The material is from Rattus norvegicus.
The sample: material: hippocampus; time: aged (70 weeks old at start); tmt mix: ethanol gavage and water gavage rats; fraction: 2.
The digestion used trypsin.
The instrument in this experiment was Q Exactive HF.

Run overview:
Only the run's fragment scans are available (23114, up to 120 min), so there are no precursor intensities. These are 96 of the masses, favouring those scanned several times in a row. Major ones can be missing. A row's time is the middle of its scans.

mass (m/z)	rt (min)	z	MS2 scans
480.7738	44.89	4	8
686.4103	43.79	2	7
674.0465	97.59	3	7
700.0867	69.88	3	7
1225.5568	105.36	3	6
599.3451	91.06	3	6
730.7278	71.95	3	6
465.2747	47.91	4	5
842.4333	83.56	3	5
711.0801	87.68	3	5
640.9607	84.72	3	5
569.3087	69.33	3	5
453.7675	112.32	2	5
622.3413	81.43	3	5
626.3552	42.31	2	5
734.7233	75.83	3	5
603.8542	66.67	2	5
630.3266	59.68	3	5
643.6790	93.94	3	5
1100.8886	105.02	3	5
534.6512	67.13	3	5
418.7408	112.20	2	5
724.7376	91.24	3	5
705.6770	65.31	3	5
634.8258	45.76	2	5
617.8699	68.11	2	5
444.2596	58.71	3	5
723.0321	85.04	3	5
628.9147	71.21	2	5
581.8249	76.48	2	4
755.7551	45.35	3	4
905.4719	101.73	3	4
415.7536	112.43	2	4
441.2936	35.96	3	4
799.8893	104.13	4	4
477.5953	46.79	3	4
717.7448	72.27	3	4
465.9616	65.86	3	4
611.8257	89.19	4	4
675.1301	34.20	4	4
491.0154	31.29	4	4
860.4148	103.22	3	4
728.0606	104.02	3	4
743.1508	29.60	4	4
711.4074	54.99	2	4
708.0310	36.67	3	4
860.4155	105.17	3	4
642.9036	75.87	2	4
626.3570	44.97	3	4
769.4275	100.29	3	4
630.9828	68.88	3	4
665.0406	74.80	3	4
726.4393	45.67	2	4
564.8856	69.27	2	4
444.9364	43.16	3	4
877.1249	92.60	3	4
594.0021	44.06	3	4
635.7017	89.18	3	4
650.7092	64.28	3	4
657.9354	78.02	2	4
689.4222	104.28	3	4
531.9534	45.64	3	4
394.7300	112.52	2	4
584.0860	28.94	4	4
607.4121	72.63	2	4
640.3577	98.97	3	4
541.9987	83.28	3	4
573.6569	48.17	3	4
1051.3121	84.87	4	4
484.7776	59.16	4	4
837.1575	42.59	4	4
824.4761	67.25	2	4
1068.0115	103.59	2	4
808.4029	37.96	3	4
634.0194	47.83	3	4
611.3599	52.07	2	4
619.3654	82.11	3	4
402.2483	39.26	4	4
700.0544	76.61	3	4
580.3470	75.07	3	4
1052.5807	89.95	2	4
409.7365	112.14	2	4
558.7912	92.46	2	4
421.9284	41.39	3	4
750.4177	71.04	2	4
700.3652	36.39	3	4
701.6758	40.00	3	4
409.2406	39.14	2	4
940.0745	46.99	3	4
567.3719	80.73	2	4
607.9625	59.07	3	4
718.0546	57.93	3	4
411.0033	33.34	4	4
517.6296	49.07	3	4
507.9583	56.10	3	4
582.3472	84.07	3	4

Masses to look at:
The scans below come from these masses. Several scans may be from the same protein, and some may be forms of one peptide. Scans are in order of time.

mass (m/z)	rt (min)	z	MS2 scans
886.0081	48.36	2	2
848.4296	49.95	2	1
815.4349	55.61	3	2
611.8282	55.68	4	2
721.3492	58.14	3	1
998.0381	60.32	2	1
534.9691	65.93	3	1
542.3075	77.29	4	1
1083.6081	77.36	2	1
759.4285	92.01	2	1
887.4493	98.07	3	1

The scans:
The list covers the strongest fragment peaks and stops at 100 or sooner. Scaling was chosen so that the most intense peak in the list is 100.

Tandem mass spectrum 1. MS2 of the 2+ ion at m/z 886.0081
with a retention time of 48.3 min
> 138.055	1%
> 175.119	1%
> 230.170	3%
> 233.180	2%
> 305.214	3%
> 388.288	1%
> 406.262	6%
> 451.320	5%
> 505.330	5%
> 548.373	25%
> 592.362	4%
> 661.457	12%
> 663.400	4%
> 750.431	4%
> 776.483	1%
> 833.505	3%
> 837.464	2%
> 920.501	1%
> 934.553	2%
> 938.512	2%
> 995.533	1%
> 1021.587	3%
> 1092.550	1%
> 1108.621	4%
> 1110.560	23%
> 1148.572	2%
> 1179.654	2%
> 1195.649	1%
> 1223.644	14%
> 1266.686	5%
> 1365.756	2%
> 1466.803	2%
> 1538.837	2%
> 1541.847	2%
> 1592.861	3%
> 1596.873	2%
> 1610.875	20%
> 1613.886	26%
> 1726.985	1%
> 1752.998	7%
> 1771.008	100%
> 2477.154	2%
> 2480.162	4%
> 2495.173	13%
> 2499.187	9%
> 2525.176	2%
Ions assigned: 305.214 (cleaved tag), 406.262 (b1), 451.320 (y1), 505.330 (b2), 548.373 (y2), 592.362 (b3), 661.457 (y3), 663.400 (b4), 750.431 (b5), 776.483 (y4), 833.505 (y5), 837.464 (b6), 920.501 (b7-18), 934.553 (y6), 938.512 (b7), 995.533 (b8), 1021.587 (y7), 1092.550 (b9-18), 1108.621 (y8), 1110.560 (b9), 1179.654 (y9), 1195.649 (a10), 1223.644 (b10), 1266.686 (y10), 1365.756 (y11), 1771.008 (precursor)
Plausible peptides:
* (tmtpro)-TVSASSTGDLPK(tmtpro) 99%
Source protein: non-specific serine/threonine protein kinase (Srpk2, A0A8I6GM61)

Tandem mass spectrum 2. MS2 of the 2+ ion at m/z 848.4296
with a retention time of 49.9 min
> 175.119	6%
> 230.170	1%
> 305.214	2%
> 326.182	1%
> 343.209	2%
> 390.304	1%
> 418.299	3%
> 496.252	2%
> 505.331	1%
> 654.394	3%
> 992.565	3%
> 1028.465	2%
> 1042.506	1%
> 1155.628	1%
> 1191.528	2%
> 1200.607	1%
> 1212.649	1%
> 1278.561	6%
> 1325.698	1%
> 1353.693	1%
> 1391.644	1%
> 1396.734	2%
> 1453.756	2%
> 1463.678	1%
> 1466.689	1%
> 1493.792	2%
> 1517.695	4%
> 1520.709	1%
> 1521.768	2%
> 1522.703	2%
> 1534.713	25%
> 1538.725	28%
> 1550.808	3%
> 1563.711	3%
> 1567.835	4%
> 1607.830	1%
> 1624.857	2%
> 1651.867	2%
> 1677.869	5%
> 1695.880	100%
Ions assigned: 175.119 (y1), 305.214 (cleaved tag), 390.304 (a1), 418.299 (b1), 496.252 (y4), 505.331 (b2), 1028.465 (y9), 1191.528 (y10), 1200.607 (b8), 1278.561 (y11)
Plausible peptides:
* (tmtpro)-LSYSTSQEFSSR 90%
Source protein: Family with sequence similarity 171, member A1 (Fam171a1, A0A8I6AEW7)

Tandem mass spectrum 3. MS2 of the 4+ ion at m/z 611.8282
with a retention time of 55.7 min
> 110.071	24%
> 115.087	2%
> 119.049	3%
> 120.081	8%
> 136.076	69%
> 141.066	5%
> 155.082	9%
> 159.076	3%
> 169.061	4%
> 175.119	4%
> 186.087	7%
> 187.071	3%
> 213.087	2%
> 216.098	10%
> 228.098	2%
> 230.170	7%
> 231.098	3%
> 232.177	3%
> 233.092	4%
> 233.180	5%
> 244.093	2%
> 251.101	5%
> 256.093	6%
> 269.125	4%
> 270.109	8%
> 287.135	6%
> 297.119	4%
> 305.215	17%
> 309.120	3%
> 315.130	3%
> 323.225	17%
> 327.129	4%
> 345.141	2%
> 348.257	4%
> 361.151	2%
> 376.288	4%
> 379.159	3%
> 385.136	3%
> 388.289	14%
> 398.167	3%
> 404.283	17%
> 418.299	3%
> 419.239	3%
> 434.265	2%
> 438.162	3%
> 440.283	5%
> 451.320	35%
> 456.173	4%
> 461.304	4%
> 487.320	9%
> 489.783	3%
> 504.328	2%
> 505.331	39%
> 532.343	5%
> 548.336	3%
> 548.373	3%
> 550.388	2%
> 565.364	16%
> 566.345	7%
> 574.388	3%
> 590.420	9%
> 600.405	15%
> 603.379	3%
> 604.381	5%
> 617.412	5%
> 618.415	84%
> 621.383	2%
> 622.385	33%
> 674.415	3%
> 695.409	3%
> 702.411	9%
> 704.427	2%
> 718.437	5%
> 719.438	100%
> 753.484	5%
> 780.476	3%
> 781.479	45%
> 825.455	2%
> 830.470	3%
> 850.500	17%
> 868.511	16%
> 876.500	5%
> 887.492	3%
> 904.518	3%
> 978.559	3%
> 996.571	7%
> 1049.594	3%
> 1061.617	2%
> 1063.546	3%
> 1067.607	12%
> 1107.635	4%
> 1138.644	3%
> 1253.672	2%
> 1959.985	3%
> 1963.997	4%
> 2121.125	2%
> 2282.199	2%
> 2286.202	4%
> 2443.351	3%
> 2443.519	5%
Ions assigned: 136.076 (imm(Y)), 141.066 (int. GT-18), 155.082 (int. PG), 159.076 (int. GT), 186.087 (int. GQ), 187.071 (int. AD), 213.087 (int. TE-18), 216.098 (int. SQ), 231.098 (int. TE), 233.092 (int. YS-18), 244.093 (int. ADG), 251.101 (int. YS), 269.125 (int. PGN), 287.135 (int. SQA), 297.119 (int. EGQ-18), 305.215 (cleaved tag), 315.130 (int. EGQ), 345.141 (int. ADGT), 361.151 (int. YSQ-18), 376.288 (a1), 379.159 (int. YSQ), 404.283 (b1), 451.320 (y1), 487.320 (b2-18), 505.331 (b2), 548.336 (y2-17), 565.364 (y2), 590.420 (a3), 600.405 (b3-18), 618.415 (b3), 622.385 (y3), 702.411 (y4-17), 719.438 (y4), 753.484 (a4), 781.479 (b4), 830.470 (y5-17), 850.500 (b5-18), 868.511 (b5), 887.492 (y6-17), 904.518 (y6), 978.559 (b6-18), 996.571 (b6), 1049.594 (b7-18), 1067.607 (b7), 1138.644 (b8), 1253.672 (b9)
Plausible peptides:
* (tmtpro)-VTIYSQAADGTEGQPGNK(tmtpro) 99%
Source protein: protein-tyrosine-phosphatase (Ptprj, A0A0G2JXZ9)

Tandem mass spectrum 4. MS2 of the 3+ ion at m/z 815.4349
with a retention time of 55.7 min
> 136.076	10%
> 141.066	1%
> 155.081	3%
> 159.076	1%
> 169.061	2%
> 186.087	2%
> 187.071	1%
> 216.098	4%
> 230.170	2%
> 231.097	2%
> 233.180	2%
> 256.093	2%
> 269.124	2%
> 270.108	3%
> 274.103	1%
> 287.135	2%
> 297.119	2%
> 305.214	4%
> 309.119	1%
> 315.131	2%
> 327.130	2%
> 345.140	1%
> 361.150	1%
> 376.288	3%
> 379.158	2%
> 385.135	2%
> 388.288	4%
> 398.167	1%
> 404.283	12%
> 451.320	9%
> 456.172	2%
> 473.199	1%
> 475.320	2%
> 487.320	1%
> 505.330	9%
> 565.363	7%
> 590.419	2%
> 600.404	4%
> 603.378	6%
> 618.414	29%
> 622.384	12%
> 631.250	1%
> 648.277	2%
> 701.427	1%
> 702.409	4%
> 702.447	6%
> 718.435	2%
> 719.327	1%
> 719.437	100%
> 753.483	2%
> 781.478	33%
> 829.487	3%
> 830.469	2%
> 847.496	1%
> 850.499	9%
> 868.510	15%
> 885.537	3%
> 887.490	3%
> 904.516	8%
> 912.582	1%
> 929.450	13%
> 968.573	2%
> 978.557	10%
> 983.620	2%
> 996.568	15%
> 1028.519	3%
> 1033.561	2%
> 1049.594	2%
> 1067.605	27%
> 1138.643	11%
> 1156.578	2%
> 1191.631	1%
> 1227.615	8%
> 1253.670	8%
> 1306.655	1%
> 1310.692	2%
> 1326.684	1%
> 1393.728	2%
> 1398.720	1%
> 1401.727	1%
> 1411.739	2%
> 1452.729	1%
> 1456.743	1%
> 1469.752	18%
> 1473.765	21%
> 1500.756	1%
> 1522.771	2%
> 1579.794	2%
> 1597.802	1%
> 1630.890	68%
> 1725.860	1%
The same neutral mass as scan 3, in a different charge state and at about the same time. Recurring here: that scan's b7, b8, b9, y1, y2, y3, y4 and y6.
Ions assigned: 136.076 (imm(Y)), 141.066 (int. GT-18), 155.081 (int. PG), 159.076 (int. GT), 186.087 (int. GQ), 187.071 (int. AD), 216.098 (int. SQ), 231.097 (int. TE), 256.093 (int. DGT-18), 269.124 (int. PGN), 274.103 (int. DGT), 287.135 (int. SQA), 297.119 (int. EGQ-18), 305.214 (cleaved tag), 315.131 (int. EGQ), 345.140 (int. ADGT), 361.150 (int. YSQ-18), 376.288 (a1), 379.158 (int. YSQ), 404.283 (b1), 451.320 (y1), 487.320 (b2-18), 505.330 (b2), 565.363 (y2), 590.419 (a3), 600.404 (b3-18), 618.414 (b3), 622.384 (y3), 701.427 (y4-18), 702.409 (y4-17), 719.437 (y4), 753.483 (a4), 781.478 (b4), 830.469 (y5-17), 847.496 (y5), 850.499 (b5-18), 868.510 (b5), 887.490 (y6-17), 904.516 (y6), 968.573 (a6), 978.557 (b6-18), 996.568 (b6), 1033.561 (y7), 1049.594 (b7-18), 1067.605 (b7), 1138.643 (b8), 1191.631 (y9), 1253.670 (b9), 1306.655 (y10), 1310.692 (b10), 1393.728 (b11-18), 1411.739 (b11), 1522.771 (b12-18), 1579.794 (b13-18), 1597.802 (b13), 1725.860 (b14)
Plausible peptides:
* (tmtpro)-VTIYSQAADGTEGQPGNK(tmtpro) 99%
Source protein: protein-tyrosine-phosphatase (Ptprj, A0A0G2JXZ9)

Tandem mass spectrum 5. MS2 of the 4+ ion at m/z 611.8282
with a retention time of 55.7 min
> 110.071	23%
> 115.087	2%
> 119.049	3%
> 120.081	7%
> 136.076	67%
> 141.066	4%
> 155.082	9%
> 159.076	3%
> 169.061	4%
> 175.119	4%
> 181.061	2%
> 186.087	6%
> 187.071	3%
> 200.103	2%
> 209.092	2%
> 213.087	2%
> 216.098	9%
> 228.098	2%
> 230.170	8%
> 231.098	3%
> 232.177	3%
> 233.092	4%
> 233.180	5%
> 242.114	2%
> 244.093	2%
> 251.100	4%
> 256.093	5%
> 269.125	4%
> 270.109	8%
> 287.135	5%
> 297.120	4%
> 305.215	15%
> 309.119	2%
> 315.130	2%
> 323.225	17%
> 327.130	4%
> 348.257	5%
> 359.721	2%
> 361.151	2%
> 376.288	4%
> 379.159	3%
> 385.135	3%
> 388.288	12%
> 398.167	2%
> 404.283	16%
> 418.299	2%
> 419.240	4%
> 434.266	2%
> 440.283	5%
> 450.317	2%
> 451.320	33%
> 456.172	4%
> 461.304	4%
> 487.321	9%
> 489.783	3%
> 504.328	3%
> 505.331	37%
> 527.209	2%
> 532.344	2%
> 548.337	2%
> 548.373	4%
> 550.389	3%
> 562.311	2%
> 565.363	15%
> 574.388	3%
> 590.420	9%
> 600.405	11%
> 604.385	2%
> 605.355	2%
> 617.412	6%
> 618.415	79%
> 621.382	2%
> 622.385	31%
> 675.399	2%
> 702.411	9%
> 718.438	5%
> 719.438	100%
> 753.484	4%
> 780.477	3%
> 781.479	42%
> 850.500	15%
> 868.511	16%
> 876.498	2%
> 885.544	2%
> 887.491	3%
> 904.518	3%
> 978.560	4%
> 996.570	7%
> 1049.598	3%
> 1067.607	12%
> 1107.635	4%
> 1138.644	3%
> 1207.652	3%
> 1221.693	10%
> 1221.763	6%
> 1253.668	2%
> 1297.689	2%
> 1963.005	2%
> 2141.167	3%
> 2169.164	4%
The same precursor as scan 3 and at about the same time. Recurring here: scan 3's b7, b8, b9, y1, y2, y3, y4 and y6.
Ions assigned: 136.076 (imm(Y)), 141.066 (int. GT-18), 155.082 (int. PG), 159.076 (int. GT), 186.087 (int. GQ), 187.071 (int. AD), 200.103 (int. QA), 213.087 (int. TE-18), 216.098 (int. SQ), 231.098 (int. TE), 244.093 (int. ADG), 269.125 (int. PGN), 287.135 (int. SQA), 297.120 (int. EGQ-18), 305.215 (cleaved tag), 315.130 (int. EGQ), 361.151 (int. YSQ-18), 376.288 (a1), 379.159 (int. YSQ), 404.283 (b1), 451.320 (y1), 487.321 (b2-18), 505.331 (b2), 548.337 (y2-17), 565.363 (y2), 590.420 (a3), 600.405 (b3-18), 605.355 (y3-17), 618.415 (b3), 622.385 (y3), 702.411 (y4-17), 719.438 (y4), 753.484 (a4), 781.479 (b4), 850.500 (b5-18), 868.511 (b5), 887.491 (y6-17), 904.518 (y6), 978.560 (b6-18), 996.570 (b6), 1049.598 (b7-18), 1067.607 (b7), 1138.644 (b8), 1253.668 (b9)
Plausible peptides:
* (tmtpro)-VTIYSQAADGTEGQPGNK(tmtpro) 99%
Source protein: protein-tyrosine-phosphatase (Ptprj, A0A0G2JXZ9)

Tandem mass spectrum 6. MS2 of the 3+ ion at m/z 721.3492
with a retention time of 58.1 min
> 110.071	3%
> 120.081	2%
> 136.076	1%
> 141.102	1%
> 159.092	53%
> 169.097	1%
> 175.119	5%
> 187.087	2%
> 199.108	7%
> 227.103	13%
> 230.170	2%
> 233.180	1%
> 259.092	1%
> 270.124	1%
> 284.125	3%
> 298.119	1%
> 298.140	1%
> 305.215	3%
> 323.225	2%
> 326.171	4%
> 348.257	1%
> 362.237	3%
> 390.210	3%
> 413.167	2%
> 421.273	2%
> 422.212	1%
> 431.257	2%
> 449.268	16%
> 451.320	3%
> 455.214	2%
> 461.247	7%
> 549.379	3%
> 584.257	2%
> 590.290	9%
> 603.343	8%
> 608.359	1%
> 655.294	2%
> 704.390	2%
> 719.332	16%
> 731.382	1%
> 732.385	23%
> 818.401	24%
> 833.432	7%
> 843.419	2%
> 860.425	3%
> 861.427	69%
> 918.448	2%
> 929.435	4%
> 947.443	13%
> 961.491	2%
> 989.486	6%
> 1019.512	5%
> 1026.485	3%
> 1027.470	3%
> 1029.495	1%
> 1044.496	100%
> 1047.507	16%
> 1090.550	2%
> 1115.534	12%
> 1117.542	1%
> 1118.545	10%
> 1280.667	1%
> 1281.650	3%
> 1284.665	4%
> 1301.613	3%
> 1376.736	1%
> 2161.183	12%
Ions assigned: 141.102 (int. AP-28), 159.092 (imm(W)), 169.097 (int. AP), 175.119 (y1), 199.108 (int. PE-28), 227.103 (int. PE), 259.092 (int. EE), 284.125 (int. PGE), 298.140 (int. APE), 305.215 (cleaved tag), 326.171 (int. PEV), 362.237 (b1), 390.210 (y3), 413.167 (int. PGEE), 421.273 (a2), 431.257 (b2-18), 449.268 (b2), 455.214 (int. PEVE), 461.247 (y4), 584.257 (int. PEVEE), 590.290 (y5), 603.343 (b4), 655.294 (int. PEVEEA), 704.390 (a5), 719.332 (y6), 732.385 (b5), 818.401 (y7), 833.432 (a6), 843.419 (b6-18), 861.427 (b6), 929.435 (y8-18), 947.443 (y8), 1019.512 (a7), 1026.485 (y9-18), 1027.470 (y9-17), 1029.495 (b7-18), 1044.496 (y9), 1047.507 (b7), 1090.550 (a8), 1115.534 (y10), 1118.545 (b8), 1301.613 (y11)
Plausible peptides:
* (tmtpro)-GSPGEEWAPEVEEASQR 99%
Source protein: Formin 2 (Fmn2, A0A8I6AUE2)

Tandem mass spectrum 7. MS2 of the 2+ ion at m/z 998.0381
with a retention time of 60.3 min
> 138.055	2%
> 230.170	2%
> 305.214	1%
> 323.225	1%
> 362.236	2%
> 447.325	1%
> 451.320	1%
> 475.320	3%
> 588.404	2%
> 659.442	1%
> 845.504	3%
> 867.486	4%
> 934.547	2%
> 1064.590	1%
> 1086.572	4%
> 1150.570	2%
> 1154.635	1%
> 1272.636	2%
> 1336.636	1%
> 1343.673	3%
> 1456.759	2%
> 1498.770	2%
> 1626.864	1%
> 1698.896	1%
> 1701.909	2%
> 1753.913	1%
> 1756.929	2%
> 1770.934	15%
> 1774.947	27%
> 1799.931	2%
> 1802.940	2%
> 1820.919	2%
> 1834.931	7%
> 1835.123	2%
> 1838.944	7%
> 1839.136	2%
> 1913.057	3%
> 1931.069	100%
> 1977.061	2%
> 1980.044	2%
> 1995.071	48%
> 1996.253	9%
Ions assigned: 305.214 (cleaved tag), 362.236 (b1), 447.325 (a2), 451.320 (y1), 475.320 (b2), 588.404 (b3), 659.442 (b4), 845.504 (b6), 1086.572 (y8-64), 1150.570 (y8), 1272.636 (y10-64), 1336.636 (y10), 1343.673 (y11-64), 1456.759 (y12-64), 1995.071 (precursor)
Plausible peptides:
* (tmtpro)-GILAADESVGSM(ox)AK(tmtpro) with a sodium ion in place of a proton (+21.982 Da); the site is not settled 40%
Source protein: Fructose-bisphosphate aldolase C (Aldoc, P09117), if the peptide is right

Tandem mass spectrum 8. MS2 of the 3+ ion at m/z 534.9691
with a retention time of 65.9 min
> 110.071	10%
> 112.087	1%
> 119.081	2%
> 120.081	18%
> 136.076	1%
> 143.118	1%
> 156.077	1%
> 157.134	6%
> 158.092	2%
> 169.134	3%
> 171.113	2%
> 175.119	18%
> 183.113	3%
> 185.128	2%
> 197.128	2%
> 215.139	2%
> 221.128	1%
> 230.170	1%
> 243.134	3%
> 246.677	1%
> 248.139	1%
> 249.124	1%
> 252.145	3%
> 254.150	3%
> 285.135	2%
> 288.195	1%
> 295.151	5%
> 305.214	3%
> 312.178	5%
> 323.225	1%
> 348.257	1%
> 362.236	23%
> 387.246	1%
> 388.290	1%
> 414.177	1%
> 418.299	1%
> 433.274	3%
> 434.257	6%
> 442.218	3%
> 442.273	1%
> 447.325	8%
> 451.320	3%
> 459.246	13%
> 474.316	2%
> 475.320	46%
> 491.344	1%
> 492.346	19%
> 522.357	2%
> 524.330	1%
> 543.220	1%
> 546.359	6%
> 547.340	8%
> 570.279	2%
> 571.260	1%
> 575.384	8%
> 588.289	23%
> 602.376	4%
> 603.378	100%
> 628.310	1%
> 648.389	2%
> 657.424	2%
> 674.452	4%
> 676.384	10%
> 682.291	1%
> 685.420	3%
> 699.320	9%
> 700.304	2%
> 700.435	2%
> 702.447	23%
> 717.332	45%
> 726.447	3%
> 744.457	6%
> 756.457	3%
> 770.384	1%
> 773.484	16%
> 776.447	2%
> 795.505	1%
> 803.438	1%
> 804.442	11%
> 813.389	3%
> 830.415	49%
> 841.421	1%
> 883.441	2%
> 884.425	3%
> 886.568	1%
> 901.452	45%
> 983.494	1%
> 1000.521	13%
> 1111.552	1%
Ions assigned: 110.071 (imm(H)), 112.087 (imm(R-17)), 120.081 (imm(F)), 143.118 (int. VA-28), 157.134 (int. AL-28), 158.092 (y1-17), 171.113 (int. VA), 175.119 (y1), 185.128 (int. AL), 215.139 (int. LE-28), 243.134 (int. LE), 285.135 (int. FH), 295.151 (y2-17), 305.214 (cleaved tag), 312.178 (y2), 362.236 (b1), 414.177 (int. EFH), 442.218 (y3-17), 447.325 (a2), 459.246 (y3), 475.320 (b2), 543.220 (int. EEFH), 570.279 (y4-18), 571.260 (y4-17), 575.384 (a3), 588.289 (y4), 603.378 (b3), 674.452 (a4), 685.420 (b4-17), 699.320 (y5-18), 700.304 (y5-17), 702.447 (b4), 717.332 (y5), 756.457 (b5-17), 773.484 (b5), 813.389 (y6-17), 830.415 (y6), 883.441 (y7-18), 884.425 (y7-17), 886.568 (b6), 901.452 (y7), 983.494 (y8-17), 1000.521 (y8), 1111.552 (y9-17)
Plausible peptides:
* (tmtpro)-GLQVALEEFHR 99%
Source protein: Retinoic acid receptor responder protein 2 (Rarres2, Q5BK77)

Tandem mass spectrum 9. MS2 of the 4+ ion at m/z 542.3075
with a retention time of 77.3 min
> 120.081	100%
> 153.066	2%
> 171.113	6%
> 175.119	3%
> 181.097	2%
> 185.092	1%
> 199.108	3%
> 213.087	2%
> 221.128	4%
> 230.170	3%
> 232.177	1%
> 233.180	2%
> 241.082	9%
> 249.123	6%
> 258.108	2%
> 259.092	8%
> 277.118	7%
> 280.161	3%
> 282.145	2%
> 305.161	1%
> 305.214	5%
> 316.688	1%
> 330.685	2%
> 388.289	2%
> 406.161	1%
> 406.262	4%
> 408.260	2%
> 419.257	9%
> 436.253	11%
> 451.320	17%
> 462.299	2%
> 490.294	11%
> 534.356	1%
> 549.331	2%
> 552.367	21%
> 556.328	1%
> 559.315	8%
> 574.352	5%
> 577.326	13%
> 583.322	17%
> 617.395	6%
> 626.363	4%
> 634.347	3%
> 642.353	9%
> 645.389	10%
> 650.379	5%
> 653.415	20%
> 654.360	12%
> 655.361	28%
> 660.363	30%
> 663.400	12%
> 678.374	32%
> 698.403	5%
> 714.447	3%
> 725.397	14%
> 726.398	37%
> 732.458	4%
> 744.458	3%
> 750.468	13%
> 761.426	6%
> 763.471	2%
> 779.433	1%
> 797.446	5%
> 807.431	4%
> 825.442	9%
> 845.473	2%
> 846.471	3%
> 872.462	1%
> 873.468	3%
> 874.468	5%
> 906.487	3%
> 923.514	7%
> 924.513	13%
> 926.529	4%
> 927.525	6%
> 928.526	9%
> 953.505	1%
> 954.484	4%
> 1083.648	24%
Ions assigned: 305.214 (cleaved tag), 406.262 (b1), 451.320 (y1), 574.352 (b3), 617.395 (a4), 645.389 (b4), 725.397 (y3), 744.458 (b5), 872.462 (y13-17^2+), 953.505 (y5)
Plausible peptides:
* (tmtpro)-TPAAVQELVLDNC(cam)K(tmtpro) 90%
Source protein: Acidic leucine-rich nuclear phosphoprotein 32 family member B (Anp32b, Q9EST6)

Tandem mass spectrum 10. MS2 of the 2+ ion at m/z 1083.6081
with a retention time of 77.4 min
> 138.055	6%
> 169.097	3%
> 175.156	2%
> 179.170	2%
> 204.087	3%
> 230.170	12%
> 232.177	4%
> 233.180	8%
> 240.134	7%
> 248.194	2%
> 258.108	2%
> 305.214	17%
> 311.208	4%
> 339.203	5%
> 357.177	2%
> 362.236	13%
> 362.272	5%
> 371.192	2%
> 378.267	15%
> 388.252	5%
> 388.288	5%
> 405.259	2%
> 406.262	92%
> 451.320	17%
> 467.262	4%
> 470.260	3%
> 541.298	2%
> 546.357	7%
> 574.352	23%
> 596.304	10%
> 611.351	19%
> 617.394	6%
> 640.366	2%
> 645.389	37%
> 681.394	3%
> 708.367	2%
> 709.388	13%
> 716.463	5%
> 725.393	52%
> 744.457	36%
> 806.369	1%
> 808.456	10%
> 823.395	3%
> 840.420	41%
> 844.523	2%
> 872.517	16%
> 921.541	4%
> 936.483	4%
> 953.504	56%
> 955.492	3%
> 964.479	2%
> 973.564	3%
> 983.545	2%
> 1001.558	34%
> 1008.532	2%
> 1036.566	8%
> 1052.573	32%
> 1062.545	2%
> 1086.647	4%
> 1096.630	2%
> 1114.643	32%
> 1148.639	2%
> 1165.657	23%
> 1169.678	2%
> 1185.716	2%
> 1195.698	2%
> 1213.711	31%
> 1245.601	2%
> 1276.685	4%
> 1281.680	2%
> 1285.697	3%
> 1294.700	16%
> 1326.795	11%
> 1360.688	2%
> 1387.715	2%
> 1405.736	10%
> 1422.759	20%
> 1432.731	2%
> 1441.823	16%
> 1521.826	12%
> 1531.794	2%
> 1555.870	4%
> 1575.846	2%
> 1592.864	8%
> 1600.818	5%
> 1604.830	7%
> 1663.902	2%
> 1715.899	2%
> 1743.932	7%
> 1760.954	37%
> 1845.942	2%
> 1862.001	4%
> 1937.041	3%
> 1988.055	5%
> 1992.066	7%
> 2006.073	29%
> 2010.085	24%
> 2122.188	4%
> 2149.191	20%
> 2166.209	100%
The same neutral mass as scan 9, at another charge and at about the same time. Shared peaks include that scan's b1, b3, b4, b5, y1, y3 and y5.
Ions assigned: 169.097 (int. PA), 240.134 (int. PAA), 258.108 (int. QE), 305.214 (cleaved tag), 339.203 (int. PAAV), 357.177 (int. VQE), 371.192 (int. QEL), 378.267 (a1), 406.262 (b1), 451.320 (y1), 467.262 (int. PAAVQ), 470.260 (int. VQEL), 546.357 (a3), 574.352 (b3), 596.304 (int. PAAVQE), 611.351 (y2), 617.394 (a4), 645.389 (b4), 708.367 (y3-17), 716.463 (a5), 725.393 (y3), 744.457 (b5), 823.395 (y4-17), 840.420 (y4), 844.523 (a6), 872.517 (b6), 936.483 (y5-17), 953.504 (y5), 973.564 (a7), 983.545 (b7-18), 1001.558 (b7), 1052.573 (y6), 1086.647 (a8), 1096.630 (b8-18), 1114.643 (b8), 1148.639 (y7-17), 1165.657 (y7), 1185.716 (a9), 1195.698 (b9-18), 1213.711 (b9), 1276.685 (y8-18), 1294.700 (y8), 1326.795 (b10), 1405.736 (y9-17), 1422.759 (y9), 1441.823 (b11), 1521.826 (y10), 1555.870 (b12), 1575.846 (y11-17), 1592.864 (y11), 1663.902 (y12), 1715.899 (b13), 1743.932 (y13-17), 1760.954 (y13), 2166.209 (precursor)
Plausible peptides:
* (tmtpro)-TPAAVQELVLDNC(cam)K(tmtpro) 99%
Source protein: Acidic leucine-rich nuclear phosphoprotein 32 family member B (Anp32b, Q9EST6)

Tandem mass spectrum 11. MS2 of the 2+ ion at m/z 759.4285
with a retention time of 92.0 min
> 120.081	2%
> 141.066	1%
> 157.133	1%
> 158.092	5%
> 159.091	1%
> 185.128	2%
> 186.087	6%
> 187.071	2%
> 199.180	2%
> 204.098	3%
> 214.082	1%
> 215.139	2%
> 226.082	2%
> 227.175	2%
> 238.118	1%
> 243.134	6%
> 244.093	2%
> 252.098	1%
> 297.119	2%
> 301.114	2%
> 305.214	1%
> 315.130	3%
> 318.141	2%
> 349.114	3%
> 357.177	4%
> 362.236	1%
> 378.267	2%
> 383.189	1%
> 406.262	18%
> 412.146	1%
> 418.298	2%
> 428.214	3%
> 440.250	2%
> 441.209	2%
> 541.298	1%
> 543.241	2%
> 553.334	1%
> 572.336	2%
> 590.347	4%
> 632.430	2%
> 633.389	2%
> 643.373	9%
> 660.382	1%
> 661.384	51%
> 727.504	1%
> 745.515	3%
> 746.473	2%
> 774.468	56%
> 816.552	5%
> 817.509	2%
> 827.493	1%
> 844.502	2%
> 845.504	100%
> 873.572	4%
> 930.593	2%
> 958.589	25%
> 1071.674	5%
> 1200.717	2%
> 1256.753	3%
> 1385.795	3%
Ions assigned: 157.133 (int. AL-28), 185.128 (int. AL), 186.087 (y2-18), 187.071 (y2-17), 199.180 (int. IL-28), 204.098 (y2), 215.139 (int. LE-28), 226.082 (int. EN-18), 227.175 (int. IL), 243.134 (int. LE), 244.093 (int. EN), 297.119 (int. ENA-18), 301.114 (y3-17), 305.214 (cleaved tag), 315.130 (int. ENA), 318.141 (y3), 357.177 (int. LEN), 378.267 (a1), 406.262 (b1), 428.214 (int. LENA), 440.250 (int. PSALA), 543.241 (y5-17), 553.334 (int. PSALAI), 572.336 (b3-18), 590.347 (b3), 633.389 (a4), 643.373 (b4-18), 661.384 (b4), 746.473 (a5), 774.468 (b5), 817.509 (a6), 827.493 (b6-18), 845.504 (b6), 930.593 (a7), 958.589 (b7), 1071.674 (b8), 1200.717 (b9), 1385.795 (b11)
Plausible peptides:
* (tmtpro)-TPSALAILENAN 99%
Source protein: Fructose-bisphosphate aldolase C (Aldoc, P09117)

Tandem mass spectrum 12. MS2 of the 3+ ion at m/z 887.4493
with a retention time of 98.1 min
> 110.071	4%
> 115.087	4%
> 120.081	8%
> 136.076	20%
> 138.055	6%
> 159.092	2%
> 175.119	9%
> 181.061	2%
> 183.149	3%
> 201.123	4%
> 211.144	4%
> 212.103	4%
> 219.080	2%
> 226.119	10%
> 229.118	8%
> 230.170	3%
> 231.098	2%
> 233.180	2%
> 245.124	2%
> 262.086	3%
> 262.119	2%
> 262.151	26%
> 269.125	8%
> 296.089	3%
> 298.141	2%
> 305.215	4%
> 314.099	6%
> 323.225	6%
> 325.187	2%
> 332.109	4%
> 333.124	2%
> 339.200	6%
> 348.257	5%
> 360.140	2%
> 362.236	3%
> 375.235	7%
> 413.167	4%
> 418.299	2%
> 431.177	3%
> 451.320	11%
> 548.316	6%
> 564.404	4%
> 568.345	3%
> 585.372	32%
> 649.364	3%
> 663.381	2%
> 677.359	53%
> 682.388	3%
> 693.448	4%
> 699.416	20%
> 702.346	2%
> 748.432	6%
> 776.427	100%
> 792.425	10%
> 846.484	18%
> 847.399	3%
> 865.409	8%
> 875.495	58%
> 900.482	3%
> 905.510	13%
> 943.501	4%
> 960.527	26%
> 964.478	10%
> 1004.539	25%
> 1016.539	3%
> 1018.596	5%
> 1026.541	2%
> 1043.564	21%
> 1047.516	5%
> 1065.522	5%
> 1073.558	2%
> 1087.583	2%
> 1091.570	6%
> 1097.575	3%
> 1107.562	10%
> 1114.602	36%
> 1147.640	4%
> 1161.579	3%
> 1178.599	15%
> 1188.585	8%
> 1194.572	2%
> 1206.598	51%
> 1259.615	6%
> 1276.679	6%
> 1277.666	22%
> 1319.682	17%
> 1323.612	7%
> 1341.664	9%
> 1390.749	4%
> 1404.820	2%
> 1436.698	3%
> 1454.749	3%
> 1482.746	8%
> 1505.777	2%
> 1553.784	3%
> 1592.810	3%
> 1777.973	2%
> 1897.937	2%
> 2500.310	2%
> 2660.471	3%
Ions assigned: 120.081 (imm(F)), 136.076 (imm(Y)), 159.092 (imm(W)), 175.119 (y1), 183.149 (int. PL-28), 201.123 (int. IS), 211.144 (int. PL), 212.103 (int. NP), 219.080 (int. AM(ox)), 229.118 (int. EV), 245.124 (y2-17), 262.086 (int. M(ox)N), 262.119 (int. NF), 262.151 (y2), 305.215 (cleaved tag), 314.099 (int. ESD-18), 325.187 (int. NPL), 332.109 (int. ESD), 333.124 (int. AM(ox)N), 362.236 (b1), 375.235 (y3), 431.177 (int. VESD), 548.316 (b2), 568.345 (y5-17), 585.372 (y5), 649.364 (a3), 677.359 (b3), 682.388 (y6-17), 699.416 (y6), 748.432 (a4), 776.427 (b4), 846.484 (y7), 875.495 (b5), 943.501 (y8-17), 960.527 (y8), 1004.539 (b6), 1043.564 (y9-64), 1073.558 (b7-18), 1091.570 (b7), 1107.562 (y9), 1114.602 (y10-64), 1161.579 (y10-17), 1178.599 (y10), 1188.585 (b8-18), 1206.598 (b8), 1277.666 (y11-64), 1319.682 (b9), 1341.664 (y11), 1390.749 (y12-64), 1454.749 (y12), 1482.746 (b10), 1505.777 (y13-64), 1553.784 (b11), 1592.810 (y14-64), 1897.937 (b14-64)
Plausible peptides:
* (tmtpro)-GWEVVESDLYAM(ox)NFNPLISR 99%
Source protein: NAD(P)H dehydrogenase [quinone] 1 (Nqo1, P05982)

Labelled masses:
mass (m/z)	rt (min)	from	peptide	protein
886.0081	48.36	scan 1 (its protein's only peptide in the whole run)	(tmtpro)-TVSASSTGDLPK(tmtpro)	Srpk2 (rests on one peptide)
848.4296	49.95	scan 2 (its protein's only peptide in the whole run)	(tmtpro)-LSYSTSQEFSSR	Fam171a1 (rests on one peptide)
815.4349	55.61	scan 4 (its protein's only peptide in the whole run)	(tmtpro)-VTIYSQAADGTEGQPGNK(tmtpro)	Ptprj (rests on one peptide)
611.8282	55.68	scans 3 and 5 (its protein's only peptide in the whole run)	(tmtpro)-VTIYSQAADGTEGQPGNK(tmtpro)	Ptprj (rests on one peptide)
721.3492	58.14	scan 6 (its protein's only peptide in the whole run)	(tmtpro)-GSPGEEWAPEVEEASQR	Fmn2 (rests on one peptide)
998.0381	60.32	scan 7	(tmtpro)-GILAADESVGSM(ox)AK(tmtpro) + a sodium ion in place of a proton (+21.982 Da) (site open) (only a guess)	Aldoc, if the peptide is right
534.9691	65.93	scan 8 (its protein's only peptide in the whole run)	(tmtpro)-GLQVALEEFHR	Rarres2 (rests on one peptide)
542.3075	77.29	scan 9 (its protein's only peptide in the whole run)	(tmtpro)-TPAAVQELVLDNC(cam)K(tmtpro)	Anp32b (rests on one peptide)
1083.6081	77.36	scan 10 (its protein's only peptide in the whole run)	(tmtpro)-TPAAVQELVLDNC(cam)K(tmtpro)	Anp32b (rests on one peptide)
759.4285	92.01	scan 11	(tmtpro)-TPSALAILENAN	Aldoc
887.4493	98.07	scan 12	(tmtpro)-GWEVVESDLYAM(ox)NFNPLISR	Nqo1